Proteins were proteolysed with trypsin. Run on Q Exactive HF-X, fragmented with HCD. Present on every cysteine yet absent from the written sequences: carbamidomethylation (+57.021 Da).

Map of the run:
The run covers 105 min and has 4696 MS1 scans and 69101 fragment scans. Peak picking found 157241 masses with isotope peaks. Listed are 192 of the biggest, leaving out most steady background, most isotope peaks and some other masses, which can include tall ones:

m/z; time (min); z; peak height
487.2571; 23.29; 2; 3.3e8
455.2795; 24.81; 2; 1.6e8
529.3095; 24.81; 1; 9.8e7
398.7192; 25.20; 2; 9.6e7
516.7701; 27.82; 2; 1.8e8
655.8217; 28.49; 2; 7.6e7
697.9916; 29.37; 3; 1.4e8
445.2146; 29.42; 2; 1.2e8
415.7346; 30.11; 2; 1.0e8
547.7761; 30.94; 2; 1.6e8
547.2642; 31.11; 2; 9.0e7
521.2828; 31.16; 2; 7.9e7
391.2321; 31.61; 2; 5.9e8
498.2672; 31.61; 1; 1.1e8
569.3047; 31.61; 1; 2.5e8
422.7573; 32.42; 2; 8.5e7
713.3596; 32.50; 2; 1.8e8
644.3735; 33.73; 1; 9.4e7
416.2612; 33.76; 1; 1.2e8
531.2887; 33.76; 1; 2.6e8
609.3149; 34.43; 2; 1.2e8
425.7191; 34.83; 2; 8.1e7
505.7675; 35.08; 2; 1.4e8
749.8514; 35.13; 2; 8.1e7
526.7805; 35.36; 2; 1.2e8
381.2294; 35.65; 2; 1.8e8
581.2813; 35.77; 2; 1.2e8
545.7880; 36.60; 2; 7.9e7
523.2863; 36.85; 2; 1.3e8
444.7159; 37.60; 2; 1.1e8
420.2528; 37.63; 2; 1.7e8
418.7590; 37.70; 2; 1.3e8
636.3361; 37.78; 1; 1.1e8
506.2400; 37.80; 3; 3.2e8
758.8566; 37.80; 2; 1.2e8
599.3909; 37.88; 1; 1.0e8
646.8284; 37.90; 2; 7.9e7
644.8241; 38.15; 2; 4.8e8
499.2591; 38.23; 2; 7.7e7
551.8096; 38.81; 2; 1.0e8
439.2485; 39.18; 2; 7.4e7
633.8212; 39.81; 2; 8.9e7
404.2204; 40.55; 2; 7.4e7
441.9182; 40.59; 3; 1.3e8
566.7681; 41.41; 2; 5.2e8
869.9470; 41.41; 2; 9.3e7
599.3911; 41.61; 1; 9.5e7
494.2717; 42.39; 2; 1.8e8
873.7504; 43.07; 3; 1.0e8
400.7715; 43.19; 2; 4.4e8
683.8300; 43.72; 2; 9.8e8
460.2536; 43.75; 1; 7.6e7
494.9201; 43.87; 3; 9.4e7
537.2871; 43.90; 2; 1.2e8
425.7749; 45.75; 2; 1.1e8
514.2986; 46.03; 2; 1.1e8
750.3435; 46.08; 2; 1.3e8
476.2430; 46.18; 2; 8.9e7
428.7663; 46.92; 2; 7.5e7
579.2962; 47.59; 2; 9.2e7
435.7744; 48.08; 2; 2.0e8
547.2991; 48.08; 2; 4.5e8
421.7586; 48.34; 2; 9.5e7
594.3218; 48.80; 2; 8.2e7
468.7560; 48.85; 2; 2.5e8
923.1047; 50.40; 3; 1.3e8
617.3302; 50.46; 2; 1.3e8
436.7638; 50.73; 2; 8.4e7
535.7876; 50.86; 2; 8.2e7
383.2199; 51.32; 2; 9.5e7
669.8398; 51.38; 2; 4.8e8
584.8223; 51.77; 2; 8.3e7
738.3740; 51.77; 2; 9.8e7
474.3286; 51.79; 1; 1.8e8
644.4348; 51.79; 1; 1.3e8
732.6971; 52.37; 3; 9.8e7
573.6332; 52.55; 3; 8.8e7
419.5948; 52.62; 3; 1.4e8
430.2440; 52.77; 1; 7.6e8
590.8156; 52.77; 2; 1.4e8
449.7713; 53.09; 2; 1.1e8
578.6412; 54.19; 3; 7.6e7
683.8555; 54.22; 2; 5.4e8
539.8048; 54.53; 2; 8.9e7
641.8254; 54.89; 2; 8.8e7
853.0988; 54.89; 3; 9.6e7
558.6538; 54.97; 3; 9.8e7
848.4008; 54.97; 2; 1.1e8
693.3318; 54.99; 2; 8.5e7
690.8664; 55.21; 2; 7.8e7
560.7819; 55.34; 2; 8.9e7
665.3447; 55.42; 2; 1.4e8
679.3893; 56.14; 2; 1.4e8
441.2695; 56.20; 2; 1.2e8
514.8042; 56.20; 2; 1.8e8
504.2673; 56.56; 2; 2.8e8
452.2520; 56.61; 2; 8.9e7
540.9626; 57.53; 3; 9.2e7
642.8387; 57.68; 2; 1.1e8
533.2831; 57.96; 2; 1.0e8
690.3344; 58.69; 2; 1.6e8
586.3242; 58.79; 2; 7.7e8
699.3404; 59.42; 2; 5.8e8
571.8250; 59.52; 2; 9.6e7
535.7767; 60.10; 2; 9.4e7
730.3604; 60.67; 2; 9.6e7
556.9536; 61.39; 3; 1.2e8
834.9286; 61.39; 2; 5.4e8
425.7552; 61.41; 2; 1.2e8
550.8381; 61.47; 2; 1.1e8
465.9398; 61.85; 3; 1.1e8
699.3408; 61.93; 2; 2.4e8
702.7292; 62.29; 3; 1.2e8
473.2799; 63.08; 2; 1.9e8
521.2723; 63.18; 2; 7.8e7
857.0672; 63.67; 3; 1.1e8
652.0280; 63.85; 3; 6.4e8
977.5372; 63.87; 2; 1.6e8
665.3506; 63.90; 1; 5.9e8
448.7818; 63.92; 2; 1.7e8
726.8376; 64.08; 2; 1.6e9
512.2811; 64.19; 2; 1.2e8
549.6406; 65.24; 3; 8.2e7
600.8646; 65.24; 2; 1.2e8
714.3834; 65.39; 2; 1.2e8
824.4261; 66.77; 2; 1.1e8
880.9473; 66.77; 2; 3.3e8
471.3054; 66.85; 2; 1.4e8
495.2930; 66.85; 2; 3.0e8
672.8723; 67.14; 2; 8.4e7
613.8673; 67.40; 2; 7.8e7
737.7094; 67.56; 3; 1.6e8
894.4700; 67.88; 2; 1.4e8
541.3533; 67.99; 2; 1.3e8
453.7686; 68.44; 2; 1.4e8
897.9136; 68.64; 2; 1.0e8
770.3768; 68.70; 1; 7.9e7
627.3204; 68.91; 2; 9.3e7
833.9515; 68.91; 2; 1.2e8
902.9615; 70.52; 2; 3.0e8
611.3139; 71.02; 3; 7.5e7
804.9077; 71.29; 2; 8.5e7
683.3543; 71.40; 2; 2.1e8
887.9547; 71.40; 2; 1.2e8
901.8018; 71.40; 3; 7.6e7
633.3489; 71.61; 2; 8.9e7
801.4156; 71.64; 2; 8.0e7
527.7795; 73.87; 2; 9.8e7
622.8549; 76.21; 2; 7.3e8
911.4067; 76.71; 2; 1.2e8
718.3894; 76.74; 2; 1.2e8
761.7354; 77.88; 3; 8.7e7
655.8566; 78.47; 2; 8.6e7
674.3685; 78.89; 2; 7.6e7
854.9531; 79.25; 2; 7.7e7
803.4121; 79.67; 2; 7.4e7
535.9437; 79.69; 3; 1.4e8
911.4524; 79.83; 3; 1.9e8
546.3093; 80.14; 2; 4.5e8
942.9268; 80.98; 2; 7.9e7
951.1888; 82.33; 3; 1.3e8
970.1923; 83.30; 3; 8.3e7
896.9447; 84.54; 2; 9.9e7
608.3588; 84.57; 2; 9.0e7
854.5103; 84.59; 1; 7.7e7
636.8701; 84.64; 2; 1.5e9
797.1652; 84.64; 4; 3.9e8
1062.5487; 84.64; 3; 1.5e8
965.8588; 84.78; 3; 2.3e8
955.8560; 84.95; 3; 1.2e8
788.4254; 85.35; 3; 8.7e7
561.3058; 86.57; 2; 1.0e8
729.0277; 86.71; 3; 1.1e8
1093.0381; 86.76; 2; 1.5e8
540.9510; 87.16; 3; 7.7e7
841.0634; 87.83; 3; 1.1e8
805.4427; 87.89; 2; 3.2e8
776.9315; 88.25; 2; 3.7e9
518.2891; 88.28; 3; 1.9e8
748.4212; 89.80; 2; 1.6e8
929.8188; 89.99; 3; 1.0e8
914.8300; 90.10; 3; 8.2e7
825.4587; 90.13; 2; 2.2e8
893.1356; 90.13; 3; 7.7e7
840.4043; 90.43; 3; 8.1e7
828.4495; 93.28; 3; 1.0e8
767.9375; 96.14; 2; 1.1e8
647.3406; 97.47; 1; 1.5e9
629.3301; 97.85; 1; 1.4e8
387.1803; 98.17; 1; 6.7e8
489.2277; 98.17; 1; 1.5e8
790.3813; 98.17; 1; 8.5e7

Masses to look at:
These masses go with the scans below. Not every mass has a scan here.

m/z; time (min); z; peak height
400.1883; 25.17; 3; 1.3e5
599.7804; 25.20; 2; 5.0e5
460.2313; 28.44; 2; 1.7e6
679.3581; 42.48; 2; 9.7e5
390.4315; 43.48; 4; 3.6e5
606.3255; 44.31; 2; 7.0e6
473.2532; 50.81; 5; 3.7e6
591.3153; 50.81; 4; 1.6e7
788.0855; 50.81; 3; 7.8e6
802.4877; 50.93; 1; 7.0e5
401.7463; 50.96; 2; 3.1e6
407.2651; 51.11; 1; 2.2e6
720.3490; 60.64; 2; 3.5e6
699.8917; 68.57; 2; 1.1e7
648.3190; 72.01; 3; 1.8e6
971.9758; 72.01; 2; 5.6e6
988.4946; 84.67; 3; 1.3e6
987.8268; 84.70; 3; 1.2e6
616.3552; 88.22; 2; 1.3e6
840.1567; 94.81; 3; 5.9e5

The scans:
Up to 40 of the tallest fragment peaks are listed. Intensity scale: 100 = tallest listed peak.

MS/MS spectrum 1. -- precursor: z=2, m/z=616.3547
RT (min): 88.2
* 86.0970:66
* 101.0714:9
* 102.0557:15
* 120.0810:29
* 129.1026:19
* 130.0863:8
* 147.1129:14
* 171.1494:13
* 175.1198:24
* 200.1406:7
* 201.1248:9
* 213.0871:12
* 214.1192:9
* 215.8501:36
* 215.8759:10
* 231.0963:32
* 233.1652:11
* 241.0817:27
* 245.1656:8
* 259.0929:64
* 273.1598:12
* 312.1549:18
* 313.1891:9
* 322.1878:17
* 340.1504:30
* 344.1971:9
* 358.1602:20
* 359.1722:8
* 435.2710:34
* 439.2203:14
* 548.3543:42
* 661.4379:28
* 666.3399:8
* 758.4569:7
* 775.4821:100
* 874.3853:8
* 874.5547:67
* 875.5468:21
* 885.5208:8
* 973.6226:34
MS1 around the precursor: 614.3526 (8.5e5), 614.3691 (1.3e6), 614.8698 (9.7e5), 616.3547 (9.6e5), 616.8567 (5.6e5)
Explained peaks:
175.1198  y1
322.1878  y2
435.2710  y3
548.3543  y4
661.4379  y5
775.4821  y6
874.5547  y7
973.6226  y8
259.0929  b2
358.1602  b3
758.4569  y6-NH3
241.0817  b2-H2O
340.1504  b3-H2O
439.2203  b4-H2O
666.3399  b6-H2O
102.0557  a1
231.0963  a2
214.1192  VN internal
313.1891  VVN internal
86.0970  imm(L/I)
120.0810  imm(F)
Matches:
1. EEVVNLLLFR (99%)

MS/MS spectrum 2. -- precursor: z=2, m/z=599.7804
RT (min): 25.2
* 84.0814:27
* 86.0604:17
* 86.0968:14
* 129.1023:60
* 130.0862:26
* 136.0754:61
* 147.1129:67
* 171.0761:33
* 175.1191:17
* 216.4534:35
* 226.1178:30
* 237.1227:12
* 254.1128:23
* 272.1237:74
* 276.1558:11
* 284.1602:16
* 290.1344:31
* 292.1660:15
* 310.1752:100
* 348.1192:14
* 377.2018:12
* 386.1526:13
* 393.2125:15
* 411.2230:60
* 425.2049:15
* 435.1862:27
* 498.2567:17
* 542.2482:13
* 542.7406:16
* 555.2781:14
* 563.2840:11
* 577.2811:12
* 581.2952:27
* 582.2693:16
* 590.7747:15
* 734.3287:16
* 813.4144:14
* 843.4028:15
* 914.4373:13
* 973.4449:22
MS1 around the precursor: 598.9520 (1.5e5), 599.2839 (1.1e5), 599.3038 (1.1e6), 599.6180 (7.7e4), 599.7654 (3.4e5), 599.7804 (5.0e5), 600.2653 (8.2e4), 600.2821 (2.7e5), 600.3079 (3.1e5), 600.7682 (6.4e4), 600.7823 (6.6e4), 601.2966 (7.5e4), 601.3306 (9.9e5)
Explained peaks:
147.1129  y1
276.1558  y2
377.2018  y3
577.2811  y5
813.4144  y7
973.4449  y8
226.1178  b2
386.1526  b3
129.1023  y1-H2O
130.0862  y1-NH3
542.2482  y9-H2O 2+
542.7406  y9-NH3 2+
590.7747  parent-H2O 2+
84.0814  imm(K-NH3)
Matches:
1. PQCHVAETEK (99%)

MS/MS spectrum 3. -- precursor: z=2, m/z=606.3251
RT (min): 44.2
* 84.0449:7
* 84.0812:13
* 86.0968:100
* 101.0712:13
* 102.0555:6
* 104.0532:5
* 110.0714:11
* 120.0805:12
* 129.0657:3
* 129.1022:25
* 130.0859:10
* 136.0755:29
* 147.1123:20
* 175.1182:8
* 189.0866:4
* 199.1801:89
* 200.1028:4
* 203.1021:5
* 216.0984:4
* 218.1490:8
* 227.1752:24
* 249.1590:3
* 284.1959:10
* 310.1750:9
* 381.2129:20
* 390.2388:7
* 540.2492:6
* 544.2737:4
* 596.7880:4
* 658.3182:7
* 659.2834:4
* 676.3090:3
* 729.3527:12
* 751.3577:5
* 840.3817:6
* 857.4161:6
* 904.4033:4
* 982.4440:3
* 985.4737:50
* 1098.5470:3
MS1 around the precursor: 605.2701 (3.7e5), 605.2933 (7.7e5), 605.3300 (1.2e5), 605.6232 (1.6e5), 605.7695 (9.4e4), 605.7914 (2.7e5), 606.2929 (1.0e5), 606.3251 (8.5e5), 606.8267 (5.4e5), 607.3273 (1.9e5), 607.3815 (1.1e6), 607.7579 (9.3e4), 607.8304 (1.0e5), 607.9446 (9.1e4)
Explained peaks:
147.1123  y1
310.1750  y2
381.2129  y3
544.2737  y4
658.3182  y5
729.3527  y6
857.4161  y7
985.4737  y9
1098.5470  y10
227.1752  b2
284.1959  b3
129.1022  y1-H2O
130.0859  y1-NH3
840.3817  y7-NH3
199.1801  a2
129.0657  GA internal
200.1028  AQ internal
84.0449  imm(Q-NH3)
84.0812  imm(K-NH3)
86.0968  imm(L/I)
101.0712  imm(Q)
136.0755  imm(Y)
Matches:
1. LIGAQANYAYK (99%)

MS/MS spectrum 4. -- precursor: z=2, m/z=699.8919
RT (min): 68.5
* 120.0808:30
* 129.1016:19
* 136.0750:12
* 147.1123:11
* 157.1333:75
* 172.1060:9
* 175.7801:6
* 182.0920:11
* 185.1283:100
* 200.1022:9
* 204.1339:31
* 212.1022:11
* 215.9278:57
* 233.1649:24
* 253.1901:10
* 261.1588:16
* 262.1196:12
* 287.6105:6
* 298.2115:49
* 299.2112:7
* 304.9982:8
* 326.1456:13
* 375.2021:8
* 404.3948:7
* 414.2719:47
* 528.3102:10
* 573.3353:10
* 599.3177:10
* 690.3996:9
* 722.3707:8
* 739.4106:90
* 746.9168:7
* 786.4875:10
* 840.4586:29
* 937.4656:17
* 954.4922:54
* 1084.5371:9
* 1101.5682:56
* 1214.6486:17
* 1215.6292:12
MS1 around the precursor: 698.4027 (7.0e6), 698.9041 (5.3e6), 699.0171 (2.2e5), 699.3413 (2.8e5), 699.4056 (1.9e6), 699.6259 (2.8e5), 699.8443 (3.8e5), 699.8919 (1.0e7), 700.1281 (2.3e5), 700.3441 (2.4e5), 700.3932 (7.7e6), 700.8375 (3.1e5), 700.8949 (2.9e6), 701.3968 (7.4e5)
Explained peaks:
147.1123  y1
204.1339  y2
414.2719  y4
528.3102  y5
739.4106  y7
840.4586  y8
954.4922  y9
1101.5682  y10
1214.6486  y11
185.1283  b2
298.2115  b3
129.1016  y1-H2O
937.4656  y9-NH3
1084.5371  y10-NH3
599.3177  y11-NH3 2+
157.1333  a2
212.1022  PN internal
233.1649  IF-CO internal
261.1588  IF internal
262.1196  FN internal
326.1456  PNN internal
375.2021  IFN internal
120.0808  imm(F)
Matches:
1. AIIFNTPNNPLGK (99%)

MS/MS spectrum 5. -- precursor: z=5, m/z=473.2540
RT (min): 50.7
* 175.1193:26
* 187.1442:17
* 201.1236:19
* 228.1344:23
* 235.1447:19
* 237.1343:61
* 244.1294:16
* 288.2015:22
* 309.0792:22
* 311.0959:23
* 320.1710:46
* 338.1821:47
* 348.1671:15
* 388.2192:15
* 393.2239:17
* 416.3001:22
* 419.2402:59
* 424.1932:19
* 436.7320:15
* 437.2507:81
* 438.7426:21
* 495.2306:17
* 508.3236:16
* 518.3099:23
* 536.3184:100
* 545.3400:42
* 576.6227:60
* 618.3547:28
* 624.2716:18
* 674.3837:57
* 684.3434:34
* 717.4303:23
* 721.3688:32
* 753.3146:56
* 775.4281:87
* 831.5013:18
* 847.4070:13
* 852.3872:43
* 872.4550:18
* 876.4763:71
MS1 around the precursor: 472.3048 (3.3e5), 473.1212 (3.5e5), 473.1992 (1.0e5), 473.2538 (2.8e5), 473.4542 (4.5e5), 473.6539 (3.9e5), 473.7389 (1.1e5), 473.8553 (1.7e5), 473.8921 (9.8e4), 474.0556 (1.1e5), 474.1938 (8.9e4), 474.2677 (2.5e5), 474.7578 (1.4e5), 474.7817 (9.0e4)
Explained peaks:
416.3001  y3
545.3400  y4
674.3837  y5
775.4281  y6
388.2192  y6 2+
876.4763  y7
438.7426  y7 2+
721.3688  y12 2+
576.6227  y15 3+
237.1343  b2
338.1821  b3
437.2507  b4
536.3184  b5
320.1710  b3-H2O
419.2402  b4-H2O
518.3099  b5-H2O
508.3236  a5
201.1236  TV internal
424.1932  SAQH internal
Matches:
1. VHTVVVSAQHAEEVTTEELRK (99%)

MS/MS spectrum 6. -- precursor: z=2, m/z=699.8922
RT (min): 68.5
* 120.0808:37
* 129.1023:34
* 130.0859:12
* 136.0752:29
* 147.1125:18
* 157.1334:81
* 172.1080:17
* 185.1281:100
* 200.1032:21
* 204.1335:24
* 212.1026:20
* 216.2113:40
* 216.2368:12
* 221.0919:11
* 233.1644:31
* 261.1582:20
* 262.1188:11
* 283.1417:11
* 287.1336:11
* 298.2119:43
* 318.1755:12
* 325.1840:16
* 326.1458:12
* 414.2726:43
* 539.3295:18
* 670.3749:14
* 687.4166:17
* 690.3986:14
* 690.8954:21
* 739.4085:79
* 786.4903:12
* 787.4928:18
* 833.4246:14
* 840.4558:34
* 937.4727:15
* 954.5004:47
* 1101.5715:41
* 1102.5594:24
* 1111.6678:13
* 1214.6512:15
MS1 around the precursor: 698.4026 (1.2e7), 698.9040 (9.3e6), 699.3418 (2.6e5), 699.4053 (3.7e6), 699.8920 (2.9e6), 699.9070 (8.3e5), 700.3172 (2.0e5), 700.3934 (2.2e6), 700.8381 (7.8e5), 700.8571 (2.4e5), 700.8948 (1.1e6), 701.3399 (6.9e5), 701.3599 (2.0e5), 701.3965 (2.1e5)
Same precursor as scan 4 and at about the same time. Shared peaks include scan 4's y1, y2, y4, y7, y8, y9, y10 and y11.
Explained peaks:
147.1125  y1
204.1335  y2
414.2726  y4
739.4085  y7
840.4558  y8
954.5004  y9
1101.5715  y10
1214.6512  y11
185.1281  b2
298.2119  b3
129.1023  y1-H2O
130.0859  y1-NH3
937.4727  y9-NH3
157.1334  a2
212.1026  PN internal
233.1644  IF-CO internal
261.1582  IF internal
262.1188  FN internal
325.1840  NPL internal
326.1458  PNN internal
120.0808  imm(F)
Matches:
1. AIIFNTPNNPLGK (99%)

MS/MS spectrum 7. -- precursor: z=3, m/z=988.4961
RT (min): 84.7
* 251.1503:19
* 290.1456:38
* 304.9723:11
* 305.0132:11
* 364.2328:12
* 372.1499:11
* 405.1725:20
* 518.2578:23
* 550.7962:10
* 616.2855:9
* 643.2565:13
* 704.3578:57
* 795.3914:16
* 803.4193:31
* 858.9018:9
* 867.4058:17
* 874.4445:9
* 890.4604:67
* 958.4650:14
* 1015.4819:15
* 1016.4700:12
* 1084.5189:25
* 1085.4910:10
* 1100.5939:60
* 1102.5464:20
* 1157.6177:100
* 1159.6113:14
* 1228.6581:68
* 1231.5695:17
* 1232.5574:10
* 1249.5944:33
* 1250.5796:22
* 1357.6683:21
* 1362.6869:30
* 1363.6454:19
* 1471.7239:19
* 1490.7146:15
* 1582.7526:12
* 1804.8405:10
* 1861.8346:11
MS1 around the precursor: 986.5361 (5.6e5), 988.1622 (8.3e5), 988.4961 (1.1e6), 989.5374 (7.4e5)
Explained peaks:
290.1456  y2
405.1725  y3
518.2578  y4
704.3578  y6
803.4193  y7
890.4604  y8
1100.5939  y10
550.7962  y10 2+
1157.6177  y11
1228.6581  y12
1471.7239  y14
251.1503  b2
364.2328  b3
795.3914  b7
958.4650  b8
1015.4819  b9
1249.5944  b11
1362.6869  b12
1490.7146  b13
867.4058  b15 2+
1804.8405  b16
1861.8346  b17
1582.7526  y15-NH3
1084.5189  b10-H2O
1085.4910  b10-NH3
1231.5695  b11-H2O
1232.5574  b11-NH3
616.2855  b11-H2O 2+
858.9018  b15-NH3 2+
372.1499  QNE internal
Matches:
1. LHLQSTDYGSFLQNEAGPLSVSVIDDR isolated at M+2 (99%)

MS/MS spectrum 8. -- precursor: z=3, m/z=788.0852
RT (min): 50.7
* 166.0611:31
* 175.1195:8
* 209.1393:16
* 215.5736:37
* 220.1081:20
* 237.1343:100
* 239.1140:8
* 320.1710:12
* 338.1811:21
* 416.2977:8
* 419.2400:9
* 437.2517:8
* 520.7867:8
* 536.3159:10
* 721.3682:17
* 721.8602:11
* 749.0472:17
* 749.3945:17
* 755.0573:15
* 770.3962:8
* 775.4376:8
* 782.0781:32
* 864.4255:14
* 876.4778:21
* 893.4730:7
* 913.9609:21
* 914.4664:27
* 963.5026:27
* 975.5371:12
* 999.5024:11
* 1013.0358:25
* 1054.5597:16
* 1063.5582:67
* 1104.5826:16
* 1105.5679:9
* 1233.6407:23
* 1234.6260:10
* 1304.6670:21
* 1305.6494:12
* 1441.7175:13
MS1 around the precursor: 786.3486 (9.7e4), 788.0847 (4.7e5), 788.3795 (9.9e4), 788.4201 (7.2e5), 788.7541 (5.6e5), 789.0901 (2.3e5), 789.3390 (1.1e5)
The same neutral mass as scan 5, at another charge and at about the same time. The peaks in common include scan 5's b2, b3, b4, b5, y3, y6, y7 and y12 2+.
Explained peaks:
416.2977  y3
775.4376  y6
876.4778  y7
975.5371  y8
1104.5826  y9
1233.6407  y10
1304.6670  y11
1441.7175  y12
721.3682  y12 2+
864.4255  y15 2+
913.9609  y16 2+
963.5026  y17 2+
1013.0358  y18 2+
1063.5582  y19 2+
755.0573  y20 3+
237.1343  b2
338.1811  b3
437.2517  b4
536.3159  b5
1054.5597  y19-H2O 2+
320.1710  b3-H2O
419.2400  b4-H2O
520.7867  b10-H2O 2+
209.1393  a2
782.0781  parent-H2O 3+
239.1140  HT internal
914.4664  y16 2+ isotope
Matches:
1. VHTVVVSAQHAEEVTTEELRK (99%)

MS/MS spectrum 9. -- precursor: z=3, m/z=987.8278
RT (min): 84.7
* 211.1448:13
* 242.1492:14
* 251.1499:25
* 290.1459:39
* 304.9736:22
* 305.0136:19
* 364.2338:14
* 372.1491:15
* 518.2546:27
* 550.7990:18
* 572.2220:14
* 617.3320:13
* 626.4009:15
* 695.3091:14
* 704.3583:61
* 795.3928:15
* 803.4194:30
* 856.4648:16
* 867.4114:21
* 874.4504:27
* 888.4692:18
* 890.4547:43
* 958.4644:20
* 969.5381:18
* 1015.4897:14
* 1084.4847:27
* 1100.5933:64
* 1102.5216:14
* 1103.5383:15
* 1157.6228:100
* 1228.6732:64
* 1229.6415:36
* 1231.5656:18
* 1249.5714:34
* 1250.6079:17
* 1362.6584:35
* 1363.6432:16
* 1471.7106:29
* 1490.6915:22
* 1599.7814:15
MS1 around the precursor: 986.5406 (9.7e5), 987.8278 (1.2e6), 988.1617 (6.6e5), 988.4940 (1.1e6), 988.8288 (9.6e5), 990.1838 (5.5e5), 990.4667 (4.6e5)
Explained peaks:
290.1459  y2
518.2546  y4
617.3320  y5
704.3583  y6
803.4194  y7
890.4547  y8
1100.5933  y10
550.7990  y10 2+
1157.6228  y11
1228.6732  y12
1471.7106  y14
1599.7814  y15
251.1499  b2
364.2338  b3
795.3928  b7
958.4644  b8
1015.4897  b9
1102.5216  b10
1249.5714  b11
1362.6584  b12
867.4114  b15 2+
1084.4847  b10-H2O
1231.5656  b11-H2O
211.1448  PL internal
242.1492  LQ internal
372.1491  QNE internal
Matches:
1. LHLQSTDYGSFLQNEAGPLSVSVIDDR (99%)

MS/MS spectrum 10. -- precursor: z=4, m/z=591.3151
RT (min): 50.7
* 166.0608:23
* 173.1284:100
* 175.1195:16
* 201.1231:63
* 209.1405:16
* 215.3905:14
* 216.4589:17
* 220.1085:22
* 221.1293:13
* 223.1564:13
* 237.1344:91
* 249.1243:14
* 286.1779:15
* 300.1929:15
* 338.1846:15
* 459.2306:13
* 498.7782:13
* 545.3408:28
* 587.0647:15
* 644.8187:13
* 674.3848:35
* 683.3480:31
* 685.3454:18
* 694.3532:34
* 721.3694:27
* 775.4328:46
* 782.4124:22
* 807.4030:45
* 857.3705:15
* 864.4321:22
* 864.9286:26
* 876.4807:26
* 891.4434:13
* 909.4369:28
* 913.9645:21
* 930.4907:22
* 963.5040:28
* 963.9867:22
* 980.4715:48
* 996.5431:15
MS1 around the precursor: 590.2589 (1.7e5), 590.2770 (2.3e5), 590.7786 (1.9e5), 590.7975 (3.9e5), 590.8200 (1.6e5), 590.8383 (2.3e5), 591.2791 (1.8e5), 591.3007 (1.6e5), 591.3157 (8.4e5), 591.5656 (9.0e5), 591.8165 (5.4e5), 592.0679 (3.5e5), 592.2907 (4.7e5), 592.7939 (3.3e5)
Same neutral mass as scan 5, at another charge and at about the same time. Shared peaks include that scan's b2, b3, y4, y5, y6, y7 and y12 2+.
Explained peaks:
545.3408  y4
674.3848  y5
775.4328  y6
876.4807  y7
721.3694  y12 2+
864.4321  y15 2+
913.9645  y16 2+
963.5040  y17 2+
237.1344  b2
338.1846  b3
694.3532  b13 2+
685.3454  b13-H2O 2+
209.1405  a2
587.0647  parent-NH3 4+
173.1284  TV-CO internal
201.1231  TV internal
286.1779  VVS internal
300.1929  TVV internal
864.9286  y15 2+ isotope
Matches:
1. VHTVVVSAQHAEEVTTEELRK (99%)

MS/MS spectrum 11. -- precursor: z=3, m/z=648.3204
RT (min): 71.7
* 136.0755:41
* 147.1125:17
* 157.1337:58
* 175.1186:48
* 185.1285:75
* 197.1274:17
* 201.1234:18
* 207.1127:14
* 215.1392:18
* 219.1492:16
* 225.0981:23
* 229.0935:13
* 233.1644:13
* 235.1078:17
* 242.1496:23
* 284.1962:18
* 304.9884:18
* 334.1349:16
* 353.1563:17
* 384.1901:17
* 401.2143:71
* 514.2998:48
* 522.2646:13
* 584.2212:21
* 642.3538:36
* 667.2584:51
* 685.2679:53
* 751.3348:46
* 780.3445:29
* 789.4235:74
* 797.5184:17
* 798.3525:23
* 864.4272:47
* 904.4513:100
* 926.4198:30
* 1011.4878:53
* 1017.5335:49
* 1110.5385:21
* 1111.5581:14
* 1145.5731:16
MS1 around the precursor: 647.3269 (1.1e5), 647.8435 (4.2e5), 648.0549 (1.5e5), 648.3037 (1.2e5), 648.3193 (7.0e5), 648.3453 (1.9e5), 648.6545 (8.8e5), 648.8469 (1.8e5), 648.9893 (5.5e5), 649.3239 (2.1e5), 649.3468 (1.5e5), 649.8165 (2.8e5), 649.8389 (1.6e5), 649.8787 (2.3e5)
Explained peaks:
175.1186  y1
401.2143  y3
514.2998  y4
642.3538  y5
789.4235  y6
904.4513  y7
1017.5335  y8
225.0981  b2
353.1563  b3
584.2212  b5
685.2679  b6
798.3525  b7
926.4198  b8
384.1901  y3-NH3
667.2584  b6-H2O
334.1349  b6-H2O 2+
780.3445  b7-H2O
197.1274  TI-H2O internal
215.1392  TI internal
242.1496  IQ internal
Matches:
1. SHQCATIQLDFQLPER (99%)

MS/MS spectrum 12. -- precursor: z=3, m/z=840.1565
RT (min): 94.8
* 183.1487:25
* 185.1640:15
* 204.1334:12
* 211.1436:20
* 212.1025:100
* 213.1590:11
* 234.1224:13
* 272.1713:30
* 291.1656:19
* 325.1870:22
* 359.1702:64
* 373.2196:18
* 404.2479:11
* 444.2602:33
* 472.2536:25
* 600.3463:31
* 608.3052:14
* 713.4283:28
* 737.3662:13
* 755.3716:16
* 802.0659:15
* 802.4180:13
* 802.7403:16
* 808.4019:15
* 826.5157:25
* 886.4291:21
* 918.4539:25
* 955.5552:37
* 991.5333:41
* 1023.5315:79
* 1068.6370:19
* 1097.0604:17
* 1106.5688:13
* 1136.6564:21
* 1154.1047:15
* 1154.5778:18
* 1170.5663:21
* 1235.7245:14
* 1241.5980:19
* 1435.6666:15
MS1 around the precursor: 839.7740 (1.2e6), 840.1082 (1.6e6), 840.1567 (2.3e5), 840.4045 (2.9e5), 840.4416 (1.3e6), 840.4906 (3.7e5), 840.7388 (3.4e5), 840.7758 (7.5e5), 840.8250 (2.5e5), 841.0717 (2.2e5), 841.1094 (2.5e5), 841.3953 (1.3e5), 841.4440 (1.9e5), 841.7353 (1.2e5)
Explained peaks:
272.1713  y2
373.2196  y3
600.3463  y5
713.4283  y6
826.5157  y7
955.5552  y8
1068.6370  y9
213.1590  b2
1136.6564  b10
1235.7245  b11
185.1640  a2
Matches:
1. VLDELDKPLLVSQLELLNLTPR (90%)

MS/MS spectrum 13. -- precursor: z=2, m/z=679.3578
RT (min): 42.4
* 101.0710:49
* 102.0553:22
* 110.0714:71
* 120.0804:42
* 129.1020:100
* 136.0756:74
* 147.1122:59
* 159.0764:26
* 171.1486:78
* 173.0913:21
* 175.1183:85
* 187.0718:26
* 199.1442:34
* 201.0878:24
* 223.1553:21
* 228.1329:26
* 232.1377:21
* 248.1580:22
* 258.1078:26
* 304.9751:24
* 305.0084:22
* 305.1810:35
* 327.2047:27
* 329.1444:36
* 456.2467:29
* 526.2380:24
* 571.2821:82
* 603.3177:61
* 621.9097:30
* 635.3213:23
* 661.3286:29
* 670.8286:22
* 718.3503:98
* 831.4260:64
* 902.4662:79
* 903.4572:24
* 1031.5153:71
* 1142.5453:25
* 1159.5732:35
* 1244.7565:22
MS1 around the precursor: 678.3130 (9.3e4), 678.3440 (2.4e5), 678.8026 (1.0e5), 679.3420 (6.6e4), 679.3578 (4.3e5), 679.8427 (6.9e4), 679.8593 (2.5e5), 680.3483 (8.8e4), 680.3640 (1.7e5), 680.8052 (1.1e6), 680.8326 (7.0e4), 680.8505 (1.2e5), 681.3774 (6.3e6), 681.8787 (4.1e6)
Explained peaks:
175.1183  y1
232.1377  y2
603.3177  y6
718.3503  y7
831.4260  y8
902.4662  y9
1031.5153  y10
1159.5732  y11
199.1442  b2
327.2047  b3
456.2467  b4
1142.5453  y11-NH3
571.2821  y11-H2O 2+
171.1486  a2
159.0764  AS internal
173.0913  Q(+0.98)A-CO internal
201.0878  Q(+0.98)A internal
228.1329  VQ internal
258.1078  QQ(+0.98) internal
329.1444  QQ(+0.98)A internal
101.0710  imm(Q)
Matches:
1. VVQQ(+0.98)ALDNASVGR (99%)

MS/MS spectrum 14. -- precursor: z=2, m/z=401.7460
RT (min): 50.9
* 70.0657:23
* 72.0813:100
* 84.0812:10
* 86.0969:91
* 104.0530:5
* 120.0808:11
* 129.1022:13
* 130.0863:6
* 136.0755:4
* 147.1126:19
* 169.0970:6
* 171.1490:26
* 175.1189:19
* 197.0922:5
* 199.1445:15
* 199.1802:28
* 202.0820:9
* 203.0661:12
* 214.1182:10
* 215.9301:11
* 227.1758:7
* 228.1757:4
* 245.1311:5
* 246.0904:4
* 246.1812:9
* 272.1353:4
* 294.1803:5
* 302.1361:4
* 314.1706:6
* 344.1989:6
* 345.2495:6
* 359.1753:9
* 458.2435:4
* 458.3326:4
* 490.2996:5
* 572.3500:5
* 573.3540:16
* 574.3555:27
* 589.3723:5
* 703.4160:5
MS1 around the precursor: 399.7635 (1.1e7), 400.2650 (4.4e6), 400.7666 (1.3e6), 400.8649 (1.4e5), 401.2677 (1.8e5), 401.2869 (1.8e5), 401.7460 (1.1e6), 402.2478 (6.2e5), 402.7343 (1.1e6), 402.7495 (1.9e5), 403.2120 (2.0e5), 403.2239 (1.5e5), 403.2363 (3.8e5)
Explained peaks:
147.1126  y1
246.1812  y2
345.2495  y3
458.3326  y4
589.3723  y5
703.4160  y6
214.1182  b2
458.2435  b4
129.1022  y1-H2O
130.0863  y1-NH3
572.3500  y5-NH3
197.0922  b2-NH3
171.1490  VV-CO internal
199.1445  VV internal
245.1311  ML internal
246.0904  NM internal
344.1989  MLV internal
359.1753  NML internal
72.0813  imm(V)
84.0812  imm(K-NH3)
86.0969  imm(L/I)
104.0530  imm(M)
Matches:
1. VNMLVVK (99%)

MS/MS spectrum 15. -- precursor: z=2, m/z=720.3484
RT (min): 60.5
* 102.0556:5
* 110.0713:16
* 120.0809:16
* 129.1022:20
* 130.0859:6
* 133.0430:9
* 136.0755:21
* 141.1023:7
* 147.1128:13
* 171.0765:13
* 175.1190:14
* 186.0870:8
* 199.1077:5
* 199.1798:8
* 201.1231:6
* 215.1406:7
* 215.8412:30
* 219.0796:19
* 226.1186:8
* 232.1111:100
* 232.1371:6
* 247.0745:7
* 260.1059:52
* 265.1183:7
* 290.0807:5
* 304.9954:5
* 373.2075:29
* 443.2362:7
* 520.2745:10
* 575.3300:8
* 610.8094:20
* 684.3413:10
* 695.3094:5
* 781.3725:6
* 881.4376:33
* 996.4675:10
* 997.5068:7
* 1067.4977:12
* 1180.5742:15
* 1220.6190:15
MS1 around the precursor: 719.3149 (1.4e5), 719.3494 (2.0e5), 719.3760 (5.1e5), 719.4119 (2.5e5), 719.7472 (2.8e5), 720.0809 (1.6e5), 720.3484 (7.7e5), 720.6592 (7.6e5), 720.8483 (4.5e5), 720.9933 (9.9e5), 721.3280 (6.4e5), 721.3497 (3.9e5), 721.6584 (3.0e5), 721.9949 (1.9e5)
Explained peaks: none made
Matches: unidentified

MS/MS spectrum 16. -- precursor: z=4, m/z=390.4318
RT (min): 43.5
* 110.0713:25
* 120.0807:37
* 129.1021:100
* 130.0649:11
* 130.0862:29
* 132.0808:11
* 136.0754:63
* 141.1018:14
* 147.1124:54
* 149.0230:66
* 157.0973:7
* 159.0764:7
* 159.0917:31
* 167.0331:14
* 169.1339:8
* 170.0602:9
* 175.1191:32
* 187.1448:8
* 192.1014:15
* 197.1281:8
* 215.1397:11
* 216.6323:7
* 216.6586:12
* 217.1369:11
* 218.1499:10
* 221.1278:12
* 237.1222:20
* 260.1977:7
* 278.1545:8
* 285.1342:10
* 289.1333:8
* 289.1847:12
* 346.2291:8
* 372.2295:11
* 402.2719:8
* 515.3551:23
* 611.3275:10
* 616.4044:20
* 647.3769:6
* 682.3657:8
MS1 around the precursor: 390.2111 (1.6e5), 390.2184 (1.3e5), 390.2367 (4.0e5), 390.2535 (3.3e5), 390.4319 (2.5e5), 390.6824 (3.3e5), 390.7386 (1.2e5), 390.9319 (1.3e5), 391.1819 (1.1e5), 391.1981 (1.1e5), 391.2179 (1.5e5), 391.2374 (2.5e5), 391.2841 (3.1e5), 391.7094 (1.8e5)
Explained peaks: none made
Matches: unidentified

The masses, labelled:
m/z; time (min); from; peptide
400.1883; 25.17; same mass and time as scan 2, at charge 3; PQCHVAETEK
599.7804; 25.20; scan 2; PQCHVAETEK
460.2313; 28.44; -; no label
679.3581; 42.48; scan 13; VVQQ(+0.98)ALDNASVGR
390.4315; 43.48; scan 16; no label
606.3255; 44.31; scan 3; LIGAQANYAYK
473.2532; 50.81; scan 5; VHTVVVSAQHAEEVTTEELRK
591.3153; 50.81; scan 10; VHTVVVSAQHAEEVTTEELRK
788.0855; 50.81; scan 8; VHTVVVSAQHAEEVTTEELRK
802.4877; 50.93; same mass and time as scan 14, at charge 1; VNMLVVK
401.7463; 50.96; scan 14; VNMLVVK
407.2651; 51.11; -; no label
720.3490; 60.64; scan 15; no label
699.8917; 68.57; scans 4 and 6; AIIFNTPNNPLGK
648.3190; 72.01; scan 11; SHQCATIQLDFQLPER
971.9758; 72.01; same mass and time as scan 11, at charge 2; SHQCATIQLDFQLPER
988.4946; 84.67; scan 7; LHLQSTDYGSFLQNEAGPLSVSVIDDR isolated at M+2
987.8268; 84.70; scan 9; LHLQSTDYGSFLQNEAGPLSVSVIDDR
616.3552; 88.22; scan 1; EEVVNLLLFR
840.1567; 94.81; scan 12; VLDELDKPLLVSQLELLNLTPR